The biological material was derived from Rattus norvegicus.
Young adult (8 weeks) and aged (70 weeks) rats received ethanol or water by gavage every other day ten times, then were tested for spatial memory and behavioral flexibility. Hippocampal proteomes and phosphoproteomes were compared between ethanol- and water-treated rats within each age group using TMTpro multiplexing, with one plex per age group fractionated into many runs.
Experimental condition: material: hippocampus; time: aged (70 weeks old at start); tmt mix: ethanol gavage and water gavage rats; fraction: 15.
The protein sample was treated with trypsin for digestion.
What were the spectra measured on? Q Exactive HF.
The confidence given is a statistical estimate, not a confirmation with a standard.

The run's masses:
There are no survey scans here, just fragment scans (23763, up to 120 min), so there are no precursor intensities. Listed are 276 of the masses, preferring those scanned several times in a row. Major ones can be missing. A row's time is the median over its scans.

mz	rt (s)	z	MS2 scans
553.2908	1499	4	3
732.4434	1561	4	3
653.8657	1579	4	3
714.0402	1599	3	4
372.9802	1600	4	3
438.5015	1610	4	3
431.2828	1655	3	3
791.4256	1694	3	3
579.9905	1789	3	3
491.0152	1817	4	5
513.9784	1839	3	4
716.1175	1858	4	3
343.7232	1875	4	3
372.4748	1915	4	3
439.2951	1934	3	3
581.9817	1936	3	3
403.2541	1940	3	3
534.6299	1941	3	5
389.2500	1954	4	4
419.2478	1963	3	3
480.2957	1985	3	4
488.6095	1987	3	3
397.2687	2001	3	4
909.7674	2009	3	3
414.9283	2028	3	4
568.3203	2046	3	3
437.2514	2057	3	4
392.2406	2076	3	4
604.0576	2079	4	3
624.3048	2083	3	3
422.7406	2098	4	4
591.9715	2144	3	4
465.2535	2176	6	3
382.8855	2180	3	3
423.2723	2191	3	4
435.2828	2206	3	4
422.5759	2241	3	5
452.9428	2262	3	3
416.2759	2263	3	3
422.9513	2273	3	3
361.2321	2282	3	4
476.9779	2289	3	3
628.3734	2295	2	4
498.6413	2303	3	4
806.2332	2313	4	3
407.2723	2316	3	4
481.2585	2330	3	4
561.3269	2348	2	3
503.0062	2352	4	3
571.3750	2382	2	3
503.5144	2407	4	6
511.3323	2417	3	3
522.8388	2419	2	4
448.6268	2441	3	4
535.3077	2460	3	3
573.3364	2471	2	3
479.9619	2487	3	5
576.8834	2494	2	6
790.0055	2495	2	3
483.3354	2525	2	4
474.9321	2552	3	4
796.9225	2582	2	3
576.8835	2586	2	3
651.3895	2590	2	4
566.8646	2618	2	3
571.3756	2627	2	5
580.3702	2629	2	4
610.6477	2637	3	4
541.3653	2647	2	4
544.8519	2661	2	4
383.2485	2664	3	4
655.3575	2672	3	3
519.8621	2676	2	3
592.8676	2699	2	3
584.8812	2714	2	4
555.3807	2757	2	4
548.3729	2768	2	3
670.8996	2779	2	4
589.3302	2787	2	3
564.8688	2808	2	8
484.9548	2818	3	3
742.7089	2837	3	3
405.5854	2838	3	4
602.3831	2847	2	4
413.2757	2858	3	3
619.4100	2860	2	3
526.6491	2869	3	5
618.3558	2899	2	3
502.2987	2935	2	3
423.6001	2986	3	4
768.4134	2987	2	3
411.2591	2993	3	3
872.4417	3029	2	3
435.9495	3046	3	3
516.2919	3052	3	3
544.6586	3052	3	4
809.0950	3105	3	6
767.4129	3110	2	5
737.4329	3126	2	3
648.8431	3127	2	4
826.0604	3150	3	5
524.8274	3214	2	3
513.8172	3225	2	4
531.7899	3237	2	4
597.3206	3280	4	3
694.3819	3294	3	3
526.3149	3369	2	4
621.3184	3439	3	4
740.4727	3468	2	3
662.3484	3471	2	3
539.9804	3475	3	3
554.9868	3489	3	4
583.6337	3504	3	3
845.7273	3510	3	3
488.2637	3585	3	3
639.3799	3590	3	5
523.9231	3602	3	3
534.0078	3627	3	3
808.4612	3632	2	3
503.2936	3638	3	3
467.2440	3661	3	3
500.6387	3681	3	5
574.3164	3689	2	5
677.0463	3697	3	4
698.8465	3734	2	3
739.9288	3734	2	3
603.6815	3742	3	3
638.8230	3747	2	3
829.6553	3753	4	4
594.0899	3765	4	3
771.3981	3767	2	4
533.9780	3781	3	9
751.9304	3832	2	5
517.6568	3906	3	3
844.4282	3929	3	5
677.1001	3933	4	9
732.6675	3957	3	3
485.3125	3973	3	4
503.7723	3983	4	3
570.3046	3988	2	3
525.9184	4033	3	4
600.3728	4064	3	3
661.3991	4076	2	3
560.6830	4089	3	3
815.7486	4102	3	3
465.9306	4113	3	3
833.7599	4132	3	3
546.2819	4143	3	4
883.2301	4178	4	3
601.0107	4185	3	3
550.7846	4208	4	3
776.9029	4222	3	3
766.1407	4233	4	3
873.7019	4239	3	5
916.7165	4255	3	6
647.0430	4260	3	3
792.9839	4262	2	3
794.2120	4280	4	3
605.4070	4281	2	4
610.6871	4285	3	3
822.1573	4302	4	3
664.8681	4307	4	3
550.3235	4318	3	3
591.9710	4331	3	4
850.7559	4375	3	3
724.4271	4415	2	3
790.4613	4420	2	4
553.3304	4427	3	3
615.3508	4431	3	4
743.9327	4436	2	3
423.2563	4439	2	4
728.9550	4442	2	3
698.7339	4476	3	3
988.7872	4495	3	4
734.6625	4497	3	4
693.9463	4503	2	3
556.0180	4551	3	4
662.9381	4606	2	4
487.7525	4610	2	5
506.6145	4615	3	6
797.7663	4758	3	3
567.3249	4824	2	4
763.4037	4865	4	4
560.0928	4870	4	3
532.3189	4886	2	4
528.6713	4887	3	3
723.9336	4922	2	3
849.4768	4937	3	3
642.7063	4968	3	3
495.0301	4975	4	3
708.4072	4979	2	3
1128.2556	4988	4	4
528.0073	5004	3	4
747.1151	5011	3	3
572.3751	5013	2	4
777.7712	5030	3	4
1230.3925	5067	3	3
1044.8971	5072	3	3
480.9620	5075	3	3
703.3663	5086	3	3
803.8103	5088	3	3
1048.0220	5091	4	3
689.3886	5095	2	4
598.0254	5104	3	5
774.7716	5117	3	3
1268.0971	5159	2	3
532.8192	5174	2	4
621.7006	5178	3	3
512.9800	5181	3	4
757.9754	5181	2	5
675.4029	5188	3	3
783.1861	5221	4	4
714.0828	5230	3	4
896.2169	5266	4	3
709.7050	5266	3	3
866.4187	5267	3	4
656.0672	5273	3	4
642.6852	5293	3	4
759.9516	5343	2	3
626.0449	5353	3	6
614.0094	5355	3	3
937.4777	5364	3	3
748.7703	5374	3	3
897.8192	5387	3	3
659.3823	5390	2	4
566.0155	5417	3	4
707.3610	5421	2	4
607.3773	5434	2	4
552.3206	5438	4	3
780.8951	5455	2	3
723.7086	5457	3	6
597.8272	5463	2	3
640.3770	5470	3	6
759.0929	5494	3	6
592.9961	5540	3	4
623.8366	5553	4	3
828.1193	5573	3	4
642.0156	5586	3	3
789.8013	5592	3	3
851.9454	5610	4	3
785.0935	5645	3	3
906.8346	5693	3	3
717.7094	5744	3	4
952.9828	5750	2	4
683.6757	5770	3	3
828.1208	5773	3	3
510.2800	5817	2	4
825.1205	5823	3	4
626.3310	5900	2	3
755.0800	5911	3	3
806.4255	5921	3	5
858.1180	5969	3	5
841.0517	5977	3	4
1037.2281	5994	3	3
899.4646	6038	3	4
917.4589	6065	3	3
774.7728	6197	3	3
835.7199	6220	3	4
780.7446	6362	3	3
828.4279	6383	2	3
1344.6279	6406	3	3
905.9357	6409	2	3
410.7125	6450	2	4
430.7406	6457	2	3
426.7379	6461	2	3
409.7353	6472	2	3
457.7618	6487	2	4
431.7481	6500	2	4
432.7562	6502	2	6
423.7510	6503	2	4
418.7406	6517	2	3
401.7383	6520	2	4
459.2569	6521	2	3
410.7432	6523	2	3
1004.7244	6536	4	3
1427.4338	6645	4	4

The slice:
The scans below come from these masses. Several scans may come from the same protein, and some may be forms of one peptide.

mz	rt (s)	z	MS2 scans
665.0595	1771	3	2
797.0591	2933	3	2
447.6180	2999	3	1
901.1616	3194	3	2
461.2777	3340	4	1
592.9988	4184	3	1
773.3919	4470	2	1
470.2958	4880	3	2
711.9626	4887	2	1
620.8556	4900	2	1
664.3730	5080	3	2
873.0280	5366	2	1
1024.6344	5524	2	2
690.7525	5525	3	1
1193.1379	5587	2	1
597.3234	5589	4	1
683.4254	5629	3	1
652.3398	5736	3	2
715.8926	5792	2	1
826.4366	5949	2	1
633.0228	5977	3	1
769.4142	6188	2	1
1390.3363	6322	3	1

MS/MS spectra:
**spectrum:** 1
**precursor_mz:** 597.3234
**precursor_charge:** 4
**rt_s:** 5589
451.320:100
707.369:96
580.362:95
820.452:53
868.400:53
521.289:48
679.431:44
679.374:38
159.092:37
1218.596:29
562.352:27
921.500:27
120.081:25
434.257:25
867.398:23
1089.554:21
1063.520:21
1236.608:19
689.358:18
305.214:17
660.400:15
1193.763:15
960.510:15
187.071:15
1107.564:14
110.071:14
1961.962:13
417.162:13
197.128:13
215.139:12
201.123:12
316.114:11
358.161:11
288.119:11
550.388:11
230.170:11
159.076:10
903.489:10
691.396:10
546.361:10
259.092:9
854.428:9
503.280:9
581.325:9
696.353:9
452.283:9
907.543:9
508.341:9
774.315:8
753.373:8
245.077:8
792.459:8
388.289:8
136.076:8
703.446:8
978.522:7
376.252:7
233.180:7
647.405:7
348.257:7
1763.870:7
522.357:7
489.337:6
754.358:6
Annotated peaks: 451.320 -> y1 +K[TMTpro]; 580.362 -> y2 +E; 679.431 -> y3 +V; 907.543 -> y5 +DI; 434.257 -> b1 +[TMTpro]-E; 521.289 -> b2 +S; 707.369 -> b3 +W; 820.452 -> b4 +L; 921.500 -> b5 +T; 978.522 -> b6 +G; 1107.564 -> b7 +E; 1236.608 -> b8 +E; 562.352 -> y2-H2O; 503.280 -> b2-H2O; 689.358 -> b3-H2O; 903.489 -> b5-H2O; 960.510 -> b6-H2O; 1089.554 -> b7-H2O; 1218.596 -> b8-H2O; 679.374 -> a3; 792.459 -> a4; 159.076 -> internal TG; 187.071 -> internal GE; 197.128 -> internal LT-H2O; 215.139 -> internal LT; 245.077 -> internal ED; 259.092 -> internal EE; 288.119 -> internal TGE; 316.114 -> internal GEE; 358.161 -> internal IED; 417.162 -> internal TGEE; 159.092 -> immonium W; 305.214 -> intact tag
Candidates, best first:
  [TMTpro]-ESWLTGEEIEDIVEK[TMTpro] picked at isotope +1: near certain

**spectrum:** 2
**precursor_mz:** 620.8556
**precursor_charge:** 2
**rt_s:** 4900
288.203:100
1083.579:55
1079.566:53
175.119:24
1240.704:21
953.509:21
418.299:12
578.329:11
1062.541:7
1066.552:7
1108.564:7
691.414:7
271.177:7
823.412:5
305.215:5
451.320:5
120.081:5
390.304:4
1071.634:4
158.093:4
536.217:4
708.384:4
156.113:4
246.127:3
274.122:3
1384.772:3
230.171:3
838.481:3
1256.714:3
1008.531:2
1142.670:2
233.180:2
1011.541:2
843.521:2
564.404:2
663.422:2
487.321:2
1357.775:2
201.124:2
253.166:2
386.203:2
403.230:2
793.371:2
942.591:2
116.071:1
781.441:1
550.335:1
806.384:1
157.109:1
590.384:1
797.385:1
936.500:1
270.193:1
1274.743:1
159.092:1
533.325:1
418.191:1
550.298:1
Annotated peaks: 175.119 -> y1 +R; 288.203 -> y2 +I; 403.230 -> y3 +D; 550.298 -> y4 +F; 823.412 -> y6 +C[Carbamidomethyl]I; 418.299 -> b1 +[TMTpro]-I; 578.329 -> b2 +C[Carbamidomethyl]; 691.414 -> b3 +I; 838.481 -> b4 +F; 953.509 -> b5 +D; 157.109 -> y1-H2O; 158.093 -> y1-NH3; 270.193 -> y2-H2O; 271.177 -> y2-NH3; 386.203 -> y3-NH3; 806.384 -> y6-NH3; 390.304 -> a1; 550.335 -> a2; 663.422 -> a3; 1240.704 -> precursor; 246.127 -> internal C[Carbamidomethyl]I-CO; 274.122 -> internal C[Carbamidomethyl]I; 536.217 -> internal C[Carbamidomethyl]IFD; 120.081 -> immonium F; 305.215 -> intact tag
Candidates, best first:
  [TMTpro]-IC[Carbamidomethyl]IFDIR: near certain

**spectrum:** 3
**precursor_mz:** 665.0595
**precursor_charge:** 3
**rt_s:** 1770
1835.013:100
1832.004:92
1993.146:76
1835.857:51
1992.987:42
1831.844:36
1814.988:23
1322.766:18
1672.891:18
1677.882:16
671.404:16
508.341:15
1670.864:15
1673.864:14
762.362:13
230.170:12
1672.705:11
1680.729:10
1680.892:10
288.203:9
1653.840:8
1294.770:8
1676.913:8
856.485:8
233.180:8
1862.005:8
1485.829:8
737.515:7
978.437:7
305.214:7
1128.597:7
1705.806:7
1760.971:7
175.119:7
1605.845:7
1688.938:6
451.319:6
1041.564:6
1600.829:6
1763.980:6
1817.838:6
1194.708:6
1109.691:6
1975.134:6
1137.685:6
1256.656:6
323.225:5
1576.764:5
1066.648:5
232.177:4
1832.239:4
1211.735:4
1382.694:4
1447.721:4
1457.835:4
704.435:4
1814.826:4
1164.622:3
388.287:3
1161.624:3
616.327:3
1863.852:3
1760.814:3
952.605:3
Annotated peaks: 451.319 -> y1 +K[TMTpro]; 508.341 -> y2 +G; 671.404 -> y3 +Y; 856.485 -> y5 +GQ; 1041.564 -> y8 +GGA; 1128.597 -> y9 +S; 1256.656 -> y10 +Q; 737.515 -> b1 +[TMTpro]-K[TMTpro]; 952.605 -> b3 +QS; 1066.648 -> b5 +GG; 1137.685 -> b6 +A; 1194.708 -> b7 +G; 1322.766 -> b8 +Q; 1485.829 -> b9 +Y; 1109.691 -> a6; 1294.770 -> a8; 1457.835 -> a9; 305.214 -> intact tag
Candidates, best first:
  [TMTpro]-K[TMTpro]QSGGAGQYGK[TMTpro]: very likely

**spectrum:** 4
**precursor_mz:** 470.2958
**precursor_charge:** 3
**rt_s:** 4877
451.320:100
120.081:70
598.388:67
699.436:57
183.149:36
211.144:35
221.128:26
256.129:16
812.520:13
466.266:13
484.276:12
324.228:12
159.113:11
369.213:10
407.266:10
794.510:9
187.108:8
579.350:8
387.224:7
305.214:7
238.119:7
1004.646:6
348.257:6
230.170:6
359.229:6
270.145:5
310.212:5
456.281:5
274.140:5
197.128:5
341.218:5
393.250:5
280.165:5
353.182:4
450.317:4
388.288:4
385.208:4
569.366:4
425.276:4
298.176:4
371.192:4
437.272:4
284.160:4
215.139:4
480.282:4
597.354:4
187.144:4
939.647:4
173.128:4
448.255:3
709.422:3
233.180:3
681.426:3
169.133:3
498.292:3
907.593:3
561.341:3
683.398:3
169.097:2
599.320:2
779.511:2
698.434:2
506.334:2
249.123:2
Annotated peaks: 451.320 -> y1 +K[TMTpro]; 598.388 -> y2 +F; 699.436 -> y3 +T; 812.520 -> y4 +I; 437.272 -> y9^3; 187.108 -> b2 +VS; 274.140 -> b3 +S; 387.224 -> b4 +L; 484.276 -> b5 +P; 681.426 -> y3-H2O; 341.218 -> y3-H2O^2; 794.510 -> y4-H2O; 907.593 -> y5-H2O; 1004.646 -> y6-H2O; 169.097 -> b2-H2O; 256.129 -> b3-H2O; 369.213 -> b4-H2O; 466.266 -> b5-H2O; 579.350 -> b6-H2O; 159.113 -> a2; 359.229 -> a4; 456.281 -> a5; 183.149 -> internal LP-CO; 187.144 -> internal IT-CO; 197.128 -> internal IT-H2O; 211.144 -> internal LP; 215.139 -> internal IT; 221.128 -> internal TF-CO; 249.123 -> internal TF; 280.165 -> internal SLP-H2O; 298.176 -> internal SLP; 324.228 -> internal LPI; 385.208 -> internal SSLP; 425.276 -> internal PIIT; 120.081 -> immonium F; 305.214 -> intact tag
Candidates, best first:
  VSSLPIITFK[TMTpro]: near certain

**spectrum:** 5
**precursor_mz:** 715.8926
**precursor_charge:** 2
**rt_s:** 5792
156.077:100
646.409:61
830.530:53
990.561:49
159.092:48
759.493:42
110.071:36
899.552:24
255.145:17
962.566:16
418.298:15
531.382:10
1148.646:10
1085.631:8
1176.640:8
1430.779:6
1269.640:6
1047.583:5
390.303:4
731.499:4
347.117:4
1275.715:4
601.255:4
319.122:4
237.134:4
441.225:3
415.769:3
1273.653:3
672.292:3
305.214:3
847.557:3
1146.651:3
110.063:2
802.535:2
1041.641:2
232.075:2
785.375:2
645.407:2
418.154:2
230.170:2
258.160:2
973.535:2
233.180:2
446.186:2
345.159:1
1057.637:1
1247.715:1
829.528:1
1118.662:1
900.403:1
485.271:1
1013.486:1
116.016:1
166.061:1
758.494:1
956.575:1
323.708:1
Annotated peaks: 156.077 -> y1 +H; 255.145 -> y2 +V; 441.225 -> y3 +W; 601.255 -> y4 +C[Carbamidomethyl]; 672.292 -> y5 +A; 785.375 -> y6 +I; 900.403 -> y7 +D; 1013.486 -> y8 +L; 418.298 -> b1 +[TMTpro]-L; 531.382 -> b2 +L; 646.409 -> b3 +D; 759.493 -> b4 +I; 830.530 -> b5 +A; 990.561 -> b6 +C[Carbamidomethyl]; 1176.640 -> b7 +W; 1275.715 -> b8 +V; 237.134 -> y2-H2O; 390.303 -> a1; 731.499 -> a4; 802.535 -> a5; 962.566 -> a6; 1148.646 -> a7; 1247.715 -> a8; 1430.779 -> precursor; 232.075 -> internal AC[Carbamidomethyl]; 319.122 -> internal C[Carbamidomethyl]W-CO; 345.159 -> internal IAC[Carbamidomethyl]; 347.117 -> internal C[Carbamidomethyl]W; 418.154 -> internal AC[Carbamidomethyl]W; 446.186 -> internal C[Carbamidomethyl]WV; 110.071 -> immonium H; 159.092 -> immonium W; 305.214 -> intact tag
Candidates, best first:
  [TMTpro]-LLDIAC[Carbamidomethyl]WVH: near certain

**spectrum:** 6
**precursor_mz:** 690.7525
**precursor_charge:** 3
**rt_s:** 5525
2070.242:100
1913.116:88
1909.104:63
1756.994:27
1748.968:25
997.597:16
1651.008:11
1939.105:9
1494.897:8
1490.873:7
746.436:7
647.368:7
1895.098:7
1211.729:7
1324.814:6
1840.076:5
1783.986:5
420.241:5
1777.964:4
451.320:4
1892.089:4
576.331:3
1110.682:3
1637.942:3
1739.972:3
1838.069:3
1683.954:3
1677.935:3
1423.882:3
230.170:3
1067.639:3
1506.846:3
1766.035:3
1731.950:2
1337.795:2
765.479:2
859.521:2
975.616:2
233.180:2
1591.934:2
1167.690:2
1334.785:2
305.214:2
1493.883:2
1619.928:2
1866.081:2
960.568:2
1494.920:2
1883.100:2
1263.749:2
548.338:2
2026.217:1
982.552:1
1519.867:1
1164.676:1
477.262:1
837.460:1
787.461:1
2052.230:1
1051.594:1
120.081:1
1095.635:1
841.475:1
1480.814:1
Annotated peaks: none
Candidates, best first: none found

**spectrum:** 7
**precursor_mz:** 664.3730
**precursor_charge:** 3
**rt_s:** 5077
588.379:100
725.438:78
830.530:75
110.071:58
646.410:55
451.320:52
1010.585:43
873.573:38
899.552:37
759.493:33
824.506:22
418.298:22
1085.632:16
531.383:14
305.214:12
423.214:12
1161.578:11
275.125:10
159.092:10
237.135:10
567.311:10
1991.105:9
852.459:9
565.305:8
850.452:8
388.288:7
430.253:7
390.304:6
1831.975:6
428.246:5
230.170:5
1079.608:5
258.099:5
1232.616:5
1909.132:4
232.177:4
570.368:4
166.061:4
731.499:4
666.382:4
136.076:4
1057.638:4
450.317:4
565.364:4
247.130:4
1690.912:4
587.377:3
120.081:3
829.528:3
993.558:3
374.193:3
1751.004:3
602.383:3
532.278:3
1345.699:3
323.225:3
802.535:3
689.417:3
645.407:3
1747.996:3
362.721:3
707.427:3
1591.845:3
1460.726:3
Compared with scan 5, the neutral mass is about 560.33 Da heavier. Recurring here: that scan's b1, b2, b3, b4 and b5. Shifted by that mass: scan 5's y4 to 1161.578 (y6 here), y5 to 1232.616 (y7 here), y6 to 1345.699 (y8 here), y7 to 1460.726 (y9 here).
Annotated peaks: 451.320 -> y1 +K[TMTpro]; 588.379 -> y2 +H; 725.438 -> y3 +H; 824.506 -> y4 +V; 1010.585 -> y5 +W; 1161.578 -> y6 +C[Trioxidation]; 1232.616 -> y7 +A; 1345.699 -> y8 +I; 1460.726 -> y9 +D; 418.298 -> b1 +[TMTpro]-L; 531.383 -> b2 +L; 646.410 -> b3 +D; 759.493 -> b4 +I; 830.530 -> b5 +A; 570.368 -> y2-H2O; 707.427 -> y3-H2O; 993.558 -> y5-NH3; 390.304 -> a1; 731.499 -> a4; 802.535 -> a5; 1991.105 -> precursor; 237.135 -> internal VH; 247.130 -> internal HH-CO; 275.125 -> internal HH; 374.193 -> internal VHH; 423.214 -> internal WVH; 110.071 -> immonium H; 159.092 -> immonium W; 305.214 -> intact tag
Candidates, best first:
  [TMTpro]-LLDIAC[Trioxidation]WVHHK[TMTpro]: very likely

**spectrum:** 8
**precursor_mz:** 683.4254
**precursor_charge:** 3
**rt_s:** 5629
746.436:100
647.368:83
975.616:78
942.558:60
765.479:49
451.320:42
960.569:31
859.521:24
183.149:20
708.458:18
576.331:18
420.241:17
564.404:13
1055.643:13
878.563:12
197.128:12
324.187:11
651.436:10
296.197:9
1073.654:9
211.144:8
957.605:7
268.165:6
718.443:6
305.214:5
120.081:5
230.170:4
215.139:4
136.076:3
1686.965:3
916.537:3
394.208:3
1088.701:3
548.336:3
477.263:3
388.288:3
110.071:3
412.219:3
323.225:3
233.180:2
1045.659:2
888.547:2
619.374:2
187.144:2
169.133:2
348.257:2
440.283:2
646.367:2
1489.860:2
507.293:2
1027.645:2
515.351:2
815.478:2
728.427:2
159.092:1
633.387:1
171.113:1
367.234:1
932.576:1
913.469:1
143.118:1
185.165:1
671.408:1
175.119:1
Annotated peaks: 451.320 -> y1 +K[TMTpro]; 564.404 -> y2 +I; 651.436 -> y3 +S; 708.458 -> y4 +G; 765.479 -> y5 +G; 878.563 -> y6 +L; 975.616 -> y7 +P; 1088.701 -> y8 +L; 420.241 -> b1 +[TMTpro]-D; 477.263 -> b2 +G; 576.331 -> b3 +V; 647.368 -> b4 +A; 746.436 -> b5 +V; 859.521 -> b6 +I; 960.569 -> b7 +T; 1073.654 -> b8 +L; 957.605 -> y7-H2O; 728.427 -> b5-H2O; 942.558 -> b7-H2O; 1055.643 -> b8-H2O; 548.336 -> a3; 619.374 -> a4; 718.443 -> a5; 932.576 -> a7; 1045.659 -> a8; 143.118 -> internal VA-CO; 171.113 -> internal VA; 183.149 -> internal LP-CO; 187.144 -> internal IT-CO; 197.128 -> internal IT-H2O; 211.144 -> internal LP; 215.139 -> internal IT; 268.165 -> internal PLG; 412.219 -> internal PLGGS; 305.214 -> intact tag
Candidates, best first:
  [TMTpro]-DGVAVITLPLGGSIK[TMTpro]: near certain

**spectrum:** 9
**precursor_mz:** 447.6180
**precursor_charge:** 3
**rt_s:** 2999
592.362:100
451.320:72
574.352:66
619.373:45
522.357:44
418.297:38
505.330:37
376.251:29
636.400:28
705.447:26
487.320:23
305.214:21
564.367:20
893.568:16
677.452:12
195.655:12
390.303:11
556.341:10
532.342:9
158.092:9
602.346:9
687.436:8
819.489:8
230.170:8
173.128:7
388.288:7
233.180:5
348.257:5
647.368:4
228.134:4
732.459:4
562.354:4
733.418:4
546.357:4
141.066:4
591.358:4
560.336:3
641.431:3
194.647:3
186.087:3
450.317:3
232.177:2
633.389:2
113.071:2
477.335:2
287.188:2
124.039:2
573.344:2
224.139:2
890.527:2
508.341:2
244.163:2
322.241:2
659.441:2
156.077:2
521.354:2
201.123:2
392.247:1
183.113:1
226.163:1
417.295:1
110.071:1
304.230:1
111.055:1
Annotated peaks: 451.320 -> y1 +K[TMTpro]; 226.163 -> y1^2; 522.357 -> y2 +A; 636.400 -> y3 +N; 418.297 -> b1 +[TMTpro]-I; 505.330 -> b2 +S; 592.362 -> b3 +S; 705.447 -> b4 +L; 819.489 -> b5 +N; 890.527 -> b6 +A; 619.373 -> y3-NH3; 732.459 -> y4-NH3; 487.320 -> b2-H2O; 574.352 -> b3-H2O; 687.436 -> b4-H2O; 390.303 -> a1; 477.335 -> a2; 564.367 -> a3; 677.452 -> a4; 158.092 -> internal NA-CO; 173.128 -> internal SL-CO; 183.113 -> internal SL-H2O; 186.087 -> internal NA; 201.123 -> internal SL; 228.134 -> internal LN; 305.214 -> intact tag
Candidates, best first:
  [TMTpro]-ISSLNAK[TMTpro]: very likely

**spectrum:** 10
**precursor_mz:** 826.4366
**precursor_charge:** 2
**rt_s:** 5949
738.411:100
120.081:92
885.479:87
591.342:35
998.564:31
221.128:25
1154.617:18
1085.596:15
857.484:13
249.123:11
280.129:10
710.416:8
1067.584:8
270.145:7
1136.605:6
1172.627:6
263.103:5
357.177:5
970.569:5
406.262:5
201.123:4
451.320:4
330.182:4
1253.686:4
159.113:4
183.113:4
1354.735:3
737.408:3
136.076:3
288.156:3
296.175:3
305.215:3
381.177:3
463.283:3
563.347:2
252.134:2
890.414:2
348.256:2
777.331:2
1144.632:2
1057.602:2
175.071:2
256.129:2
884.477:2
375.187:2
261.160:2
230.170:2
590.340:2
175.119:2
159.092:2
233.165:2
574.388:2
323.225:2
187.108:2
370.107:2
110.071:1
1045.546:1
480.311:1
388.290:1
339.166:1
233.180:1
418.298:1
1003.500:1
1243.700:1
Annotated peaks: 280.129 -> y2 +FN; 381.177 -> y3 +T; 406.262 -> b1 +[TMTpro]-T; 463.283 -> b2 +G; 591.342 -> b3 +Q; 738.411 -> b4 +F; 885.479 -> b5 +F; 998.564 -> b6 +L; 1085.596 -> b7 +S; 1172.627 -> b8 +S; 263.103 -> y2-NH3; 1067.584 -> b7-H2O; 1154.617 -> b8-H2O; 1253.686 -> b9-H2O; 1354.735 -> b10-H2O; 563.347 -> a3; 710.416 -> a4; 857.484 -> a5; 970.569 -> a6; 1057.602 -> a7; 1144.632 -> a8; 159.113 -> internal SV-CO; 175.071 -> internal SS; 183.113 -> internal LS-H2O; 187.108 -> internal SV; 201.123 -> internal LS; 221.128 -> internal TF-CO; 233.165 -> internal FL-CO; 249.123 -> internal TF; 261.160 -> internal FL; 270.145 -> internal LSS-H2O; 288.156 -> internal LSS; 375.187 -> internal SSVT; 120.081 -> immonium F; 305.215 -> intact tag
Candidates, best first:
  [TMTpro]-TGQFFLSSVTFN: near certain

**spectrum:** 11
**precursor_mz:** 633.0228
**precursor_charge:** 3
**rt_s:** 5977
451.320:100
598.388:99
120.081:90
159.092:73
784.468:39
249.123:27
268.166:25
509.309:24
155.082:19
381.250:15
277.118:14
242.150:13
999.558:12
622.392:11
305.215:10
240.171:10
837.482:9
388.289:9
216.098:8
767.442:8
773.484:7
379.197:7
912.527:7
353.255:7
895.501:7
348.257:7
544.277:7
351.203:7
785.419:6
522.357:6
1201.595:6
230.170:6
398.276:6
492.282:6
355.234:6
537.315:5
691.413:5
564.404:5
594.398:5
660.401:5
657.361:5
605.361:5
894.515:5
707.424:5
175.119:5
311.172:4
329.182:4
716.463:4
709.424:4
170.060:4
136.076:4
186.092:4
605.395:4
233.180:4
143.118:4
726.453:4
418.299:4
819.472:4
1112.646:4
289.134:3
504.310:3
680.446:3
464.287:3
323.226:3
Annotated peaks: 451.320 -> y1 +K[TMTpro]; 598.388 -> y2 +F; 784.468 -> y3 +W; 912.527 -> y4 +Q; 999.558 -> y5 +S; 1112.646 -> y6 +L; 277.118 -> b2 +FE; 544.277 -> b5 +PGI; 657.361 -> b6 +L; 785.419 -> b7 +Q; 767.442 -> y3-NH3; 894.515 -> y4-H2O; 895.501 -> y4-NH3; 249.123 -> a2; 155.082 -> internal PG; 216.098 -> internal SQ; 242.150 -> internal LQ; 268.166 -> internal PGI; 311.172 -> internal QLS-H2O; 329.182 -> internal QLS; 355.234 -> internal ILQ; 381.250 -> internal PGIL; 509.309 -> internal PGILQ; 622.392 -> internal PGILQL; 120.081 -> immonium F; 159.092 -> immonium W; 305.215 -> intact tag
Candidates, best first:
  FEPGILQLSQWFK[TMTpro]: near certain

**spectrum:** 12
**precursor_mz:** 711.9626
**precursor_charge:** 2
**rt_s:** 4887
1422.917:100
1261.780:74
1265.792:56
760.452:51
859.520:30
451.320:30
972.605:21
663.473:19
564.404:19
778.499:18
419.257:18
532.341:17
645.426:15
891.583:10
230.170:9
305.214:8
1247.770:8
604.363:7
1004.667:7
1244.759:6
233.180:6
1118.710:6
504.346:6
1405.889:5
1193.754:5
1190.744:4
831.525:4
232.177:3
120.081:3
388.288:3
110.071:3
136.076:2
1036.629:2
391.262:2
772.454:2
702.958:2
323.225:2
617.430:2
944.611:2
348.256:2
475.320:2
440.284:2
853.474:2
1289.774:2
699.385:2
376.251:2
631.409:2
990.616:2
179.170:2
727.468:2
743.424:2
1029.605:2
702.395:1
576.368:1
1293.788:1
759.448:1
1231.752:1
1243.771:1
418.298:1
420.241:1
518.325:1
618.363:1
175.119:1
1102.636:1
Annotated peaks: 451.320 -> y1 +K[TMTpro]; 564.404 -> y2 +I; 663.473 -> y3 +V; 778.499 -> y4 +D; 891.583 -> y5 +L; 1004.667 -> y6 +L; 419.257 -> b1 +[TMTpro]-N; 532.341 -> b2 +L; 645.426 -> b3 +L; 760.452 -> b4 +D; 859.520 -> b5 +V; 972.605 -> b6 +I; 743.424 -> b4-NH3; 391.262 -> a1; 504.346 -> a2; 617.430 -> a3; 831.525 -> a5; 944.611 -> a6; 702.958 -> precursor-H2O^2; 1422.917 -> precursor; 305.214 -> intact tag
Candidates, best first:
  [TMTpro]-NLLDVIK[TMTpro]: near certain

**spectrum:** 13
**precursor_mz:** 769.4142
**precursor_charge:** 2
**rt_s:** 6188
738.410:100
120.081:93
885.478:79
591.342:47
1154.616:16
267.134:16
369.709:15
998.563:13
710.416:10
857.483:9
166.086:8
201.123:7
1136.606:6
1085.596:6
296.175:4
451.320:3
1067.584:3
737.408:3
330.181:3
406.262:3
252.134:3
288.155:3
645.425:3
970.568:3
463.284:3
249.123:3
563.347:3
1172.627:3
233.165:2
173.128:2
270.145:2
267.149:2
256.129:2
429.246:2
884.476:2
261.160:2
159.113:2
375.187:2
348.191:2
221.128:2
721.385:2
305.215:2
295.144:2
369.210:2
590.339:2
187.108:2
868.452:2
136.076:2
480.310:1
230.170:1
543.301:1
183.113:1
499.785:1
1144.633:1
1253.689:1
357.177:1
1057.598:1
Relative to scan 10, the neutral mass is about 114.04 Da lighter. The peaks in common include scan 10's b1, b2, b3, b4, b5, b6, b7 and b8. Shifted by that mass: scan 10's y2 to 166.086 (y1 here), y3 to 267.134 (y2 here).
Annotated peaks: 166.086 -> y1 +F; 267.134 -> y2 +T; 406.262 -> b1 +[TMTpro]-T; 463.284 -> b2 +G; 591.342 -> b3 +Q; 738.410 -> b4 +F; 885.478 -> b5 +F; 998.563 -> b6 +L; 1085.596 -> b7 +S; 1172.627 -> b8 +S; 249.123 -> y2-H2O; 348.191 -> y3-H2O; 721.385 -> b4-NH3; 868.452 -> b5-NH3; 1067.584 -> b7-H2O; 1154.616 -> b8-H2O; 1253.689 -> b9-H2O; 563.347 -> a3; 710.416 -> a4; 857.483 -> a5; 970.568 -> a6; 1057.598 -> a7; 1144.633 -> a8; 159.113 -> internal SV-CO; 173.128 -> internal LS-CO; 183.113 -> internal LS-H2O; 187.108 -> internal SV; 201.123 -> internal LS; 233.165 -> internal FL-CO; 261.160 -> internal FL; 267.149 -> internal FF-CO; 270.145 -> internal LSS-H2O; 288.155 -> internal LSS; 295.144 -> internal FF; 375.187 -> internal SSVT; 120.081 -> immonium F; 305.215 -> intact tag
Candidates, best first:
  [TMTpro]-TGQFFLSSVTF: near certain

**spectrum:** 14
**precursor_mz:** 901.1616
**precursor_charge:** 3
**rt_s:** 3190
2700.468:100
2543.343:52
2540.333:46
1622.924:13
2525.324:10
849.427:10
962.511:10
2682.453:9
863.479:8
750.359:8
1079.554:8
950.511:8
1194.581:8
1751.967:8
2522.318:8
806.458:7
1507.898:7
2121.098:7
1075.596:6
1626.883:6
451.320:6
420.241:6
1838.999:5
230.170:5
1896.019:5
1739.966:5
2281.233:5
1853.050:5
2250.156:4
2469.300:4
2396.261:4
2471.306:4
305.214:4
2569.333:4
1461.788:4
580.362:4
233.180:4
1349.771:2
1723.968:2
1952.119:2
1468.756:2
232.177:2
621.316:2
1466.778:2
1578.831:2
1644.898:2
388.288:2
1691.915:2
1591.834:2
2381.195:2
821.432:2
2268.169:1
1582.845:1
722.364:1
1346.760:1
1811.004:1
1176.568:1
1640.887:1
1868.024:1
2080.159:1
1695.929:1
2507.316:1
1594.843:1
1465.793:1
Annotated peaks: 451.320 -> y1 +K[TMTpro]; 580.362 -> y2 +E; 806.458 -> y4 +PE; 863.479 -> y5 +G; 950.511 -> y6 +S; 1079.554 -> y7 +E; 1194.581 -> y8 +D; 1626.883 -> y9 +K[TMTpro]; 1739.966 -> y10 +L; 1853.050 -> y11 +L; 1952.119 -> y12 +V; 420.241 -> b1 +[TMTpro]-D; 621.316 -> b3 +SN; 750.359 -> b4 +E; 849.427 -> b5 +V; 962.511 -> b6 +L; 1075.596 -> b7 +L; 1507.898 -> b8 +K[TMTpro]; 1622.924 -> b9 +D; 1751.967 -> b10 +E; 1838.999 -> b11 +S; 1896.019 -> b12 +G; 1176.568 -> y8-H2O; 722.364 -> a4; 821.432 -> a5; 1723.968 -> a10; 1811.004 -> a11; 1868.024 -> a12; 305.214 -> intact tag
Candidates, best first:
  [TMTpro]-DSNEVLLK[TMTpro]DESGPEEK[TMTpro]: near certain

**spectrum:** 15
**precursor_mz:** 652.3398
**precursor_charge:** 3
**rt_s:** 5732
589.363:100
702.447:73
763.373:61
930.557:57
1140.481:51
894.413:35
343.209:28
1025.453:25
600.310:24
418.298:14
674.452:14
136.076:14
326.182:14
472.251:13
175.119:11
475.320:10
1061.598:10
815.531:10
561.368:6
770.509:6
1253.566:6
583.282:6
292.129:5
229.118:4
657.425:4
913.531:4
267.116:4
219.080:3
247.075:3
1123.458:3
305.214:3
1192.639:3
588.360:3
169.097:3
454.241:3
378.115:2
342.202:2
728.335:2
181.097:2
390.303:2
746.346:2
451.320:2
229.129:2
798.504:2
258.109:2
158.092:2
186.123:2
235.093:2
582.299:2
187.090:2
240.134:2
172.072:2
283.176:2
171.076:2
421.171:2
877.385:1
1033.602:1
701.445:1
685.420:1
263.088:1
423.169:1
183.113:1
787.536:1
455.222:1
Annotated peaks: 175.119 -> y1 +R; 343.209 -> y3 +PA; 472.251 -> y4 +E; 600.310 -> y5 +Q; 763.373 -> y6 +Y; 894.413 -> y7 +M; 1025.453 -> y8 +M; 1140.481 -> y9 +D; 1253.566 -> y10 +L; 418.298 -> b1 +[TMTpro]-L; 475.320 -> b2 +G; 589.363 -> b3 +N; 702.447 -> b4 +L; 815.531 -> b5 +L; 930.557 -> b6 +D; 1061.598 -> b7 +M; 1192.639 -> b8 +M; 158.092 -> y1-NH3; 229.129 -> y2-NH3; 326.182 -> y3-NH3; 454.241 -> y4-H2O; 455.222 -> y4-NH3; 582.299 -> y5-H2O; 583.282 -> y5-NH3; 746.346 -> y6-NH3; 877.385 -> y7-NH3; 1123.458 -> y9-NH3; 685.420 -> b4-NH3; 798.504 -> b5-NH3; 913.531 -> b6-NH3; 390.303 -> a1; 561.368 -> a3; 674.452 -> a4; 787.536 -> a5; 1033.602 -> a7; 169.097 -> internal PA; 172.072 -> internal GN; 219.080 -> internal DM-CO; 229.118 -> internal LD; 235.093 -> internal MM-CO; 247.075 -> internal DM; 258.109 -> internal QE; 263.088 -> internal MM; 292.129 -> internal YQ; 342.202 -> internal LLD; 378.115 -> internal DMM; 421.171 -> internal YQE; 423.169 -> internal MYQ; 136.076 -> immonium Y; 305.214 -> intact tag
Candidates, best first:
  [TMTpro]-LGNLLDMMYQEPAR: near certain

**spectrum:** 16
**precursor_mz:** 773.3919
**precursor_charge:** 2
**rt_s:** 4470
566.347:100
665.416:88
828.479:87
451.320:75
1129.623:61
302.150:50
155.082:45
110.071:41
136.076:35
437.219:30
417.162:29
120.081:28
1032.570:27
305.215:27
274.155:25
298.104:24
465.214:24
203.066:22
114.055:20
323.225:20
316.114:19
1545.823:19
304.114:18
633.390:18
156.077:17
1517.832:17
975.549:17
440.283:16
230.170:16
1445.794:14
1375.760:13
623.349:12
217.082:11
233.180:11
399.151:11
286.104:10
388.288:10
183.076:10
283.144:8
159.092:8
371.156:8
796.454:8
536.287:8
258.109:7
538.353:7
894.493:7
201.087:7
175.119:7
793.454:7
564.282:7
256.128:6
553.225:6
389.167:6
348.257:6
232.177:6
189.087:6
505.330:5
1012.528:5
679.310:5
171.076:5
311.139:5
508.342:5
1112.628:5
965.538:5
Annotated peaks: 451.320 -> y1 +K[TMTpro]; 566.347 -> y2 +D; 665.416 -> y3 +V; 828.479 -> y4 +Y; 975.549 -> y5 +F; 1032.570 -> y6 +G; 1129.623 -> y7 +P; 114.055 -> b1 +[Acetyl]-A; 201.087 -> b2 +S; 316.114 -> b3 +D; 417.162 -> b4 +T; 183.076 -> b2-H2O; 298.104 -> b3-H2O; 399.151 -> b4-H2O; 553.225 -> b6-H2O; 389.167 -> a4; 155.082 -> internal PG; 189.087 -> internal DT-CO; 203.066 -> internal SD; 217.082 -> internal DT; 256.128 -> internal TPG; 283.144 -> internal FY-CO; 286.104 -> internal SDT-H2O; 302.150 -> internal PGF; 304.114 -> internal SDT; 311.139 -> internal FY; 371.156 -> internal DTPG; 465.214 -> internal PGFY; 564.282 -> internal PGFYV; 679.310 -> internal PGFYVD; 120.081 -> immonium F; 136.076 -> immonium Y; 305.215 -> intact tag
Candidates, best first:
  [Acetyl]-ASDTPGFYVDK[TMTpro]: near certain

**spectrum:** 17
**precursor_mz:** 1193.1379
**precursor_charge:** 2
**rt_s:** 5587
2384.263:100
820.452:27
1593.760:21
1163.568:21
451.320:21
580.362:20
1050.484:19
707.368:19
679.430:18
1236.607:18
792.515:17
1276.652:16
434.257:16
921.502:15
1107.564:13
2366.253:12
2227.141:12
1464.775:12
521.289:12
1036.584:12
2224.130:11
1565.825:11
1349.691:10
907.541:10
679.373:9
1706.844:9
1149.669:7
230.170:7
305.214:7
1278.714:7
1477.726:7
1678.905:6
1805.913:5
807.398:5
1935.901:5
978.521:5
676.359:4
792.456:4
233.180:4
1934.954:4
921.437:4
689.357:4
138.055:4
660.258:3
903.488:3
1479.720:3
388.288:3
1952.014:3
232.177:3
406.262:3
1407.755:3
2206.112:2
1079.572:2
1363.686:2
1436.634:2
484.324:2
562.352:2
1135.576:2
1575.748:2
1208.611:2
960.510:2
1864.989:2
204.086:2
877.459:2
Annotated peaks: 451.320 -> y1 +K[TMTpro]; 580.362 -> y2 +E; 679.430 -> y3 +V; 792.515 -> y4 +I; 907.541 -> y5 +D; 1036.584 -> y6 +E; 1149.669 -> y7 +I; 1278.714 -> y8 +E; 1407.755 -> y9 +E; 1464.775 -> y10 +G; 1565.825 -> y11 +T; 1678.905 -> y12 +L; 1864.989 -> y13 +W; 1952.014 -> y14 +S; 434.257 -> b1 +[TMTpro]-E; 521.289 -> b2 +S; 707.368 -> b3 +W; 820.452 -> b4 +L; 921.502 -> b5 +T; 978.521 -> b6 +G; 1107.564 -> b7 +E; 1236.607 -> b8 +E; 1349.691 -> b9 +I; 1593.760 -> b11 +ED; 1706.844 -> b12 +I; 1805.913 -> b13 +V; 1934.954 -> b14 +E; 562.352 -> y2-H2O; 689.357 -> b3-H2O; 903.488 -> b5-H2O; 960.510 -> b6-H2O; 1575.748 -> b11-H2O; 406.262 -> a1; 679.373 -> a3; 792.456 -> a4; 1079.572 -> a7; 1208.611 -> a8; 305.214 -> intact tag
Candidates, best first:
  [TMTpro]-ESWLTGEEIEDIVEK[TMTpro]: near certain

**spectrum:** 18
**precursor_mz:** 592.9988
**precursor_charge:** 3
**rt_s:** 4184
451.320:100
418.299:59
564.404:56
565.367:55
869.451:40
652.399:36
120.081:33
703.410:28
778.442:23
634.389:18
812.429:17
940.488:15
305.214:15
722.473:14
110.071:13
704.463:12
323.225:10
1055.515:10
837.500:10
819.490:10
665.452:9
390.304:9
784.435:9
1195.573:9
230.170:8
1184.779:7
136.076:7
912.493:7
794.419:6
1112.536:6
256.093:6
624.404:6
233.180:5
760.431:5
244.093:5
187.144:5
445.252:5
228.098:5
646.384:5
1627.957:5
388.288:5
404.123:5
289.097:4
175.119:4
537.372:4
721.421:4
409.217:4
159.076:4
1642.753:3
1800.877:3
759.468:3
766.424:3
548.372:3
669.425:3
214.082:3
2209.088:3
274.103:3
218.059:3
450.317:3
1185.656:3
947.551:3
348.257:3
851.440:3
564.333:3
Annotated peaks: 451.320 -> y1 +K[TMTpro]; 564.404 -> y2 +L; 665.452 -> y3 +T; 722.473 -> y4 +G; 837.500 -> y5 +D; 418.299 -> b1 +[TMTpro]-L; 565.367 -> b2 +F; 652.399 -> b3 +S; 812.429 -> b4 +C[Carbamidomethyl]; 869.451 -> b5 +G; 940.488 -> b6 +A; 1055.515 -> b7 +D; 1112.536 -> b8 +G; 704.463 -> y4-H2O; 819.490 -> y5-H2O; 947.551 -> y7-H2O; 634.389 -> b3-H2O; 794.419 -> b4-H2O; 851.440 -> b5-H2O; 1195.573 -> b9-H2O; 390.304 -> a1; 537.372 -> a2; 624.404 -> a3; 784.435 -> a4; 912.493 -> a6; 159.076 -> internal GT; 218.059 -> internal C[Carbamidomethyl]G; 244.093 -> internal GAD; 256.093 -> internal DGT-H2O; 274.103 -> internal DGT; 289.097 -> internal C[Carbamidomethyl]GA; 404.123 -> internal C[Carbamidomethyl]GAD; 120.081 -> immonium F; 305.214 -> intact tag
Candidates, best first:
  [TMTpro]-LFSC[Carbamidomethyl]GADGTLK[TMTpro]: near certain

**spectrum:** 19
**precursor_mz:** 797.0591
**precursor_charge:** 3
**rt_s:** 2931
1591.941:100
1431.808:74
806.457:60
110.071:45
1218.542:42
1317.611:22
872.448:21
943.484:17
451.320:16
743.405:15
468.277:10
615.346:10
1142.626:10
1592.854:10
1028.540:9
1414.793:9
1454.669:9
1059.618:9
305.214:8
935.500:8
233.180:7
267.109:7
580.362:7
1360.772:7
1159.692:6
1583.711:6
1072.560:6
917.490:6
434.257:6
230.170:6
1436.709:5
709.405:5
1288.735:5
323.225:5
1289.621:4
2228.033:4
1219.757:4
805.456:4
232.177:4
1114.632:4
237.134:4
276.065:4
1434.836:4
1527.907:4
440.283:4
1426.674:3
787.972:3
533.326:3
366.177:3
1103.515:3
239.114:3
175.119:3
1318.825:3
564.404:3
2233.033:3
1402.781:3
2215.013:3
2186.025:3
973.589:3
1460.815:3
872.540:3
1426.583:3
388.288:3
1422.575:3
Annotated peaks: 451.320 -> y1 +K[TMTpro]; 580.362 -> y2 +E; 709.405 -> y3 +E; 806.457 -> y4 +P; 935.500 -> y5 +E; 1072.560 -> y6 +H; 468.277 -> b1 +[TMTpro]-Y; 615.346 -> b2 +F; 743.405 -> b3 +Q; 872.448 -> b4 +E; 943.484 -> b5 +A; 1103.515 -> b6 +C[Carbamidomethyl]; 1218.542 -> b7 +D; 1317.611 -> b8 +V; 1454.669 -> b9 +H; 1583.711 -> b10 +E; 917.490 -> y5-H2O; 440.283 -> a1; 1289.621 -> a8; 1426.674 -> a9; 237.134 -> internal VH; 239.114 -> internal HE-CO; 267.109 -> internal HE; 276.065 -> internal C[Carbamidomethyl]D; 366.177 -> internal VHE; 110.071 -> immonium H; 305.214 -> intact tag
Candidates, best first:
  [TMTpro]-YFQEAC[Carbamidomethyl]DVHEPEEK[TMTpro]: near certain

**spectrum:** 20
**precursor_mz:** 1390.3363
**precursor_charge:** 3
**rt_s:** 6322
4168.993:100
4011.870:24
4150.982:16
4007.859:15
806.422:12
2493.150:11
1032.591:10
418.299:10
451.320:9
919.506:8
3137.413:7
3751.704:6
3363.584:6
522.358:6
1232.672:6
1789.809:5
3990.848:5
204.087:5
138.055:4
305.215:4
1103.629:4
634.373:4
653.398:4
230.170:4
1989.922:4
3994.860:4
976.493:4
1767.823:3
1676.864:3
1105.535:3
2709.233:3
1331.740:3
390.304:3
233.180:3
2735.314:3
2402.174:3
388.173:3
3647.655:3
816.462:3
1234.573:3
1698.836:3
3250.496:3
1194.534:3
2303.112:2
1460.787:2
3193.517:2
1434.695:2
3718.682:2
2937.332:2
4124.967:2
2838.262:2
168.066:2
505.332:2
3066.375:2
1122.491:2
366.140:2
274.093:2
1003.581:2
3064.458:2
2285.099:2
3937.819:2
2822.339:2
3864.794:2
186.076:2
Annotated peaks: none
Candidates, best first: not identified

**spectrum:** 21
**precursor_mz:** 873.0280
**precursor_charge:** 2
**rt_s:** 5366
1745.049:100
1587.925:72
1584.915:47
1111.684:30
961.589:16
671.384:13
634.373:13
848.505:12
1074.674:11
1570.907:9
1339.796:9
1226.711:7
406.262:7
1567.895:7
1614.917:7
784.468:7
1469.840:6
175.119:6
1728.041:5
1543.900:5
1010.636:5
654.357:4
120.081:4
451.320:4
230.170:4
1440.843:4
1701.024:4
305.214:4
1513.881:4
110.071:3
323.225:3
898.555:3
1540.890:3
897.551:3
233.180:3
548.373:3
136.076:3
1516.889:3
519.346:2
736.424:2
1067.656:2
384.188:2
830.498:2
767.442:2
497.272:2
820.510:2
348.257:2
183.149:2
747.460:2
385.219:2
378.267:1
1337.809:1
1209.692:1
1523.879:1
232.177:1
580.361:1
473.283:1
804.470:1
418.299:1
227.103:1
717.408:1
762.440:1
Annotated peaks: 175.119 -> y1 +R; 473.283 -> y4 +ANI; 671.384 -> y6 +PT; 784.468 -> y7 +L; 897.551 -> y8 +L; 1010.636 -> y9 +L; 1111.684 -> y10 +T; 1226.711 -> y11 +D; 1339.796 -> y12 +L; 406.262 -> b1 +[TMTpro]-T; 519.346 -> b2 +L; 634.373 -> b3 +D; 848.505 -> b5 +TL; 961.589 -> b6 +L; 1074.674 -> b7 +L; 385.219 -> y3-NH3; 654.357 -> y6-NH3; 767.442 -> y7-NH3; 1209.692 -> y11-NH3; 717.408 -> b4-H2O; 830.498 -> b5-H2O; 378.267 -> a1; 820.510 -> a5; 1745.049 -> precursor; 384.188 -> internal PTAN; 497.272 -> internal PTANI; 305.214 -> intact tag; 898.555 -> y8 13C
Candidates, best first:
  [TMTpro]-TLDTLLLPTANIR: near certain

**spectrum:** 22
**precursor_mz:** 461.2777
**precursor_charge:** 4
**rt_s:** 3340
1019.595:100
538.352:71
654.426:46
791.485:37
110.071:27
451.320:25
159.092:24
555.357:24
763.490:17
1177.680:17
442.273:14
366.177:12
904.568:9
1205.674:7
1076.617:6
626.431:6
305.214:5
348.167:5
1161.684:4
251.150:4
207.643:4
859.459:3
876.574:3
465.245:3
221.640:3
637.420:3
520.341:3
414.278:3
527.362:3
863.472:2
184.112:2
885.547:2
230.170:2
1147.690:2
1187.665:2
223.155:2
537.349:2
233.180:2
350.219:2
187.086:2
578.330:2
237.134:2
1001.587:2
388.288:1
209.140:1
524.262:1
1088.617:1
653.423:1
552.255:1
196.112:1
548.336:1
Annotated peaks: 451.320 -> y1 +K[TMTpro]; 538.352 -> y2 +S; 637.420 -> y3 +V; 442.273 -> b1 +[TMTpro]-H; 221.640 -> b1^2; 555.357 -> b2 +L; 654.426 -> b3 +V; 791.485 -> b4 +H; 904.568 -> b5 +L; 1019.595 -> b6 +D; 1205.674 -> b7 +W; 520.341 -> y2-H2O; 537.349 -> b2-H2O; 1001.587 -> b6-H2O; 1187.665 -> b7-H2O; 414.278 -> a1; 527.362 -> a2; 626.431 -> a3; 763.490 -> a4; 876.574 -> a5; 1177.680 -> a7; 209.140 -> internal VH-CO; 223.155 -> internal HL-CO; 237.134 -> internal VH; 251.150 -> internal HL; 350.219 -> internal LVH; 366.177 -> internal HLD; 465.245 -> internal VHLD; 552.255 -> internal HLDW; 110.071 -> immonium H; 159.092 -> immonium W; 305.214 -> intact tag
Candidates, best first:
  [TMTpro]-HLVHLDWVSK[TMTpro]: near certain

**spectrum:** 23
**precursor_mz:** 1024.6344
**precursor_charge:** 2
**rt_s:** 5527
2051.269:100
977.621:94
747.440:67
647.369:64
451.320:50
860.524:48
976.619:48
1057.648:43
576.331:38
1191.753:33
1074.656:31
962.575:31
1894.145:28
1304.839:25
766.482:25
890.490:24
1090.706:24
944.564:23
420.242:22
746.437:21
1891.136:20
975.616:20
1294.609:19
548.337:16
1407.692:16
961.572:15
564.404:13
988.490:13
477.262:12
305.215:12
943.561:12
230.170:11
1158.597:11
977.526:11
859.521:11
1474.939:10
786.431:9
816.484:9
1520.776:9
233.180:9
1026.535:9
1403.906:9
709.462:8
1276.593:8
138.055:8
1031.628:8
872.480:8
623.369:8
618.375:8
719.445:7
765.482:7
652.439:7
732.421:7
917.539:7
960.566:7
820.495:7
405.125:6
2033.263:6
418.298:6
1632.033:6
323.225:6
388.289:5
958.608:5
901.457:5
The same neutral mass as scan 8, at another charge, but 2 min earlier. Shared peaks include scan 8's b4, b5, b6, b7, y1, y2, y5 and y7.
Annotated peaks: 451.320 -> y1 +K[TMTpro]; 564.404 -> y2 +I; 765.482 -> y5 +GGS; 975.616 -> y7 +PL; 420.242 -> b1 +[TMTpro]-D; 477.262 -> b2 +G; 576.331 -> b3 +V; 647.369 -> b4 +A; 746.437 -> b5 +V; 859.521 -> b6 +I; 960.566 -> b7 +T; 548.337 -> a3; 305.215 -> intact tag
Candidates, best first:
  [TMTpro]-DGVAVITLPLGGSIK[TMTpro]: near certain

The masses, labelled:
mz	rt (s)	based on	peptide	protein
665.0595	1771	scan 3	[TMTpro]-K[TMTpro]QSGGAGQYGK[TMTpro]	Gfm1
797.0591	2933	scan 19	[TMTpro]-YFQEAC[Carbamidomethyl]DVHEPEEK[TMTpro]	Iqgap2
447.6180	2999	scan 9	[TMTpro]-ISSLNAK[TMTpro]	Dmxl2
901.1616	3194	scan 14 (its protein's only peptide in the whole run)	[TMTpro]-DSNEVLLK[TMTpro]DESGPEEK[TMTpro]	Macrod2 (rests on one peptide)
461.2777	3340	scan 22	[TMTpro]-HLVHLDWVSK[TMTpro]	Dmxl2
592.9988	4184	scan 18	[TMTpro]-LFSC[Carbamidomethyl]GADGTLK[TMTpro]	Dmxl2
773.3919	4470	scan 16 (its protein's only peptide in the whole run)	[Acetyl]-ASDTPGFYVDK[TMTpro]	Eif2ak2 (rests on one peptide)
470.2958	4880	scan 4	VSSLPIITFK[TMTpro]	Ctsd
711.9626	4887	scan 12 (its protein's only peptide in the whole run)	[TMTpro]-NLLDVIK[TMTpro]	Ahctf1 (rests on one peptide)
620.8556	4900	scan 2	[TMTpro]-IC[Carbamidomethyl]IFDIR	Dmxl2
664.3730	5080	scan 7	[TMTpro]-LLDIAC[Trioxidation]WVHHK[TMTpro]	Ctsd
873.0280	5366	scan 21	[TMTpro]-TLDTLLLPTANIR	Iqgap2
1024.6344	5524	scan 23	[TMTpro]-DGVAVITLPLGGSIK[TMTpro]	Dmxl2
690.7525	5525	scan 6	unassigned	-
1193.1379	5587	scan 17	[TMTpro]-ESWLTGEEIEDIVEK[TMTpro]	Iqgap2
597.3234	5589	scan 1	[TMTpro]-ESWLTGEEIEDIVEK[TMTpro] picked at isotope +1	Iqgap2
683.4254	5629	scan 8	[TMTpro]-DGVAVITLPLGGSIK[TMTpro]	Dmxl2
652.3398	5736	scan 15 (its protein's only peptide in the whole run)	[TMTpro]-LGNLLDMMYQEPAR	Dguok (rests on one peptide)
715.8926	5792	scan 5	[TMTpro]-LLDIAC[Carbamidomethyl]WVH	Ctsd
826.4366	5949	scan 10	[TMTpro]-TGQFFLSSVTFN	Dmxl2
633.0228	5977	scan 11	FEPGILQLSQWFK[TMTpro]	Ptgr2
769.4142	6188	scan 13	[TMTpro]-TGQFFLSSVTF	Dmxl2
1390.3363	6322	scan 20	unassigned	-

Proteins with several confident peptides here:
- Scans 1, 17, 19 and 21: 3 peptides of IQ motif containing GTPase activating protein 2 (Iqgap2, A0A8I6AM38). These scans cover residues 472-484, 632-646 and 1178-1191 of its 1575 residues.
- Scans 2, 8, 9, 10, 13, 18, 22 and 23: 7 peptides of Dmx-like 2 (Dmxl2, F1M3W5). These scans cover residues 104-115, 1169-1178, 1211-1225, 1915-1921, 2944-2950 and 3028-3038 of its 3056 residues.
- Scans 4, 5 and 7: 3 peptides of Cathepsin D (Ctsd, P24268). These scans cover residues 112-122 and 327-336 of its 407 residues.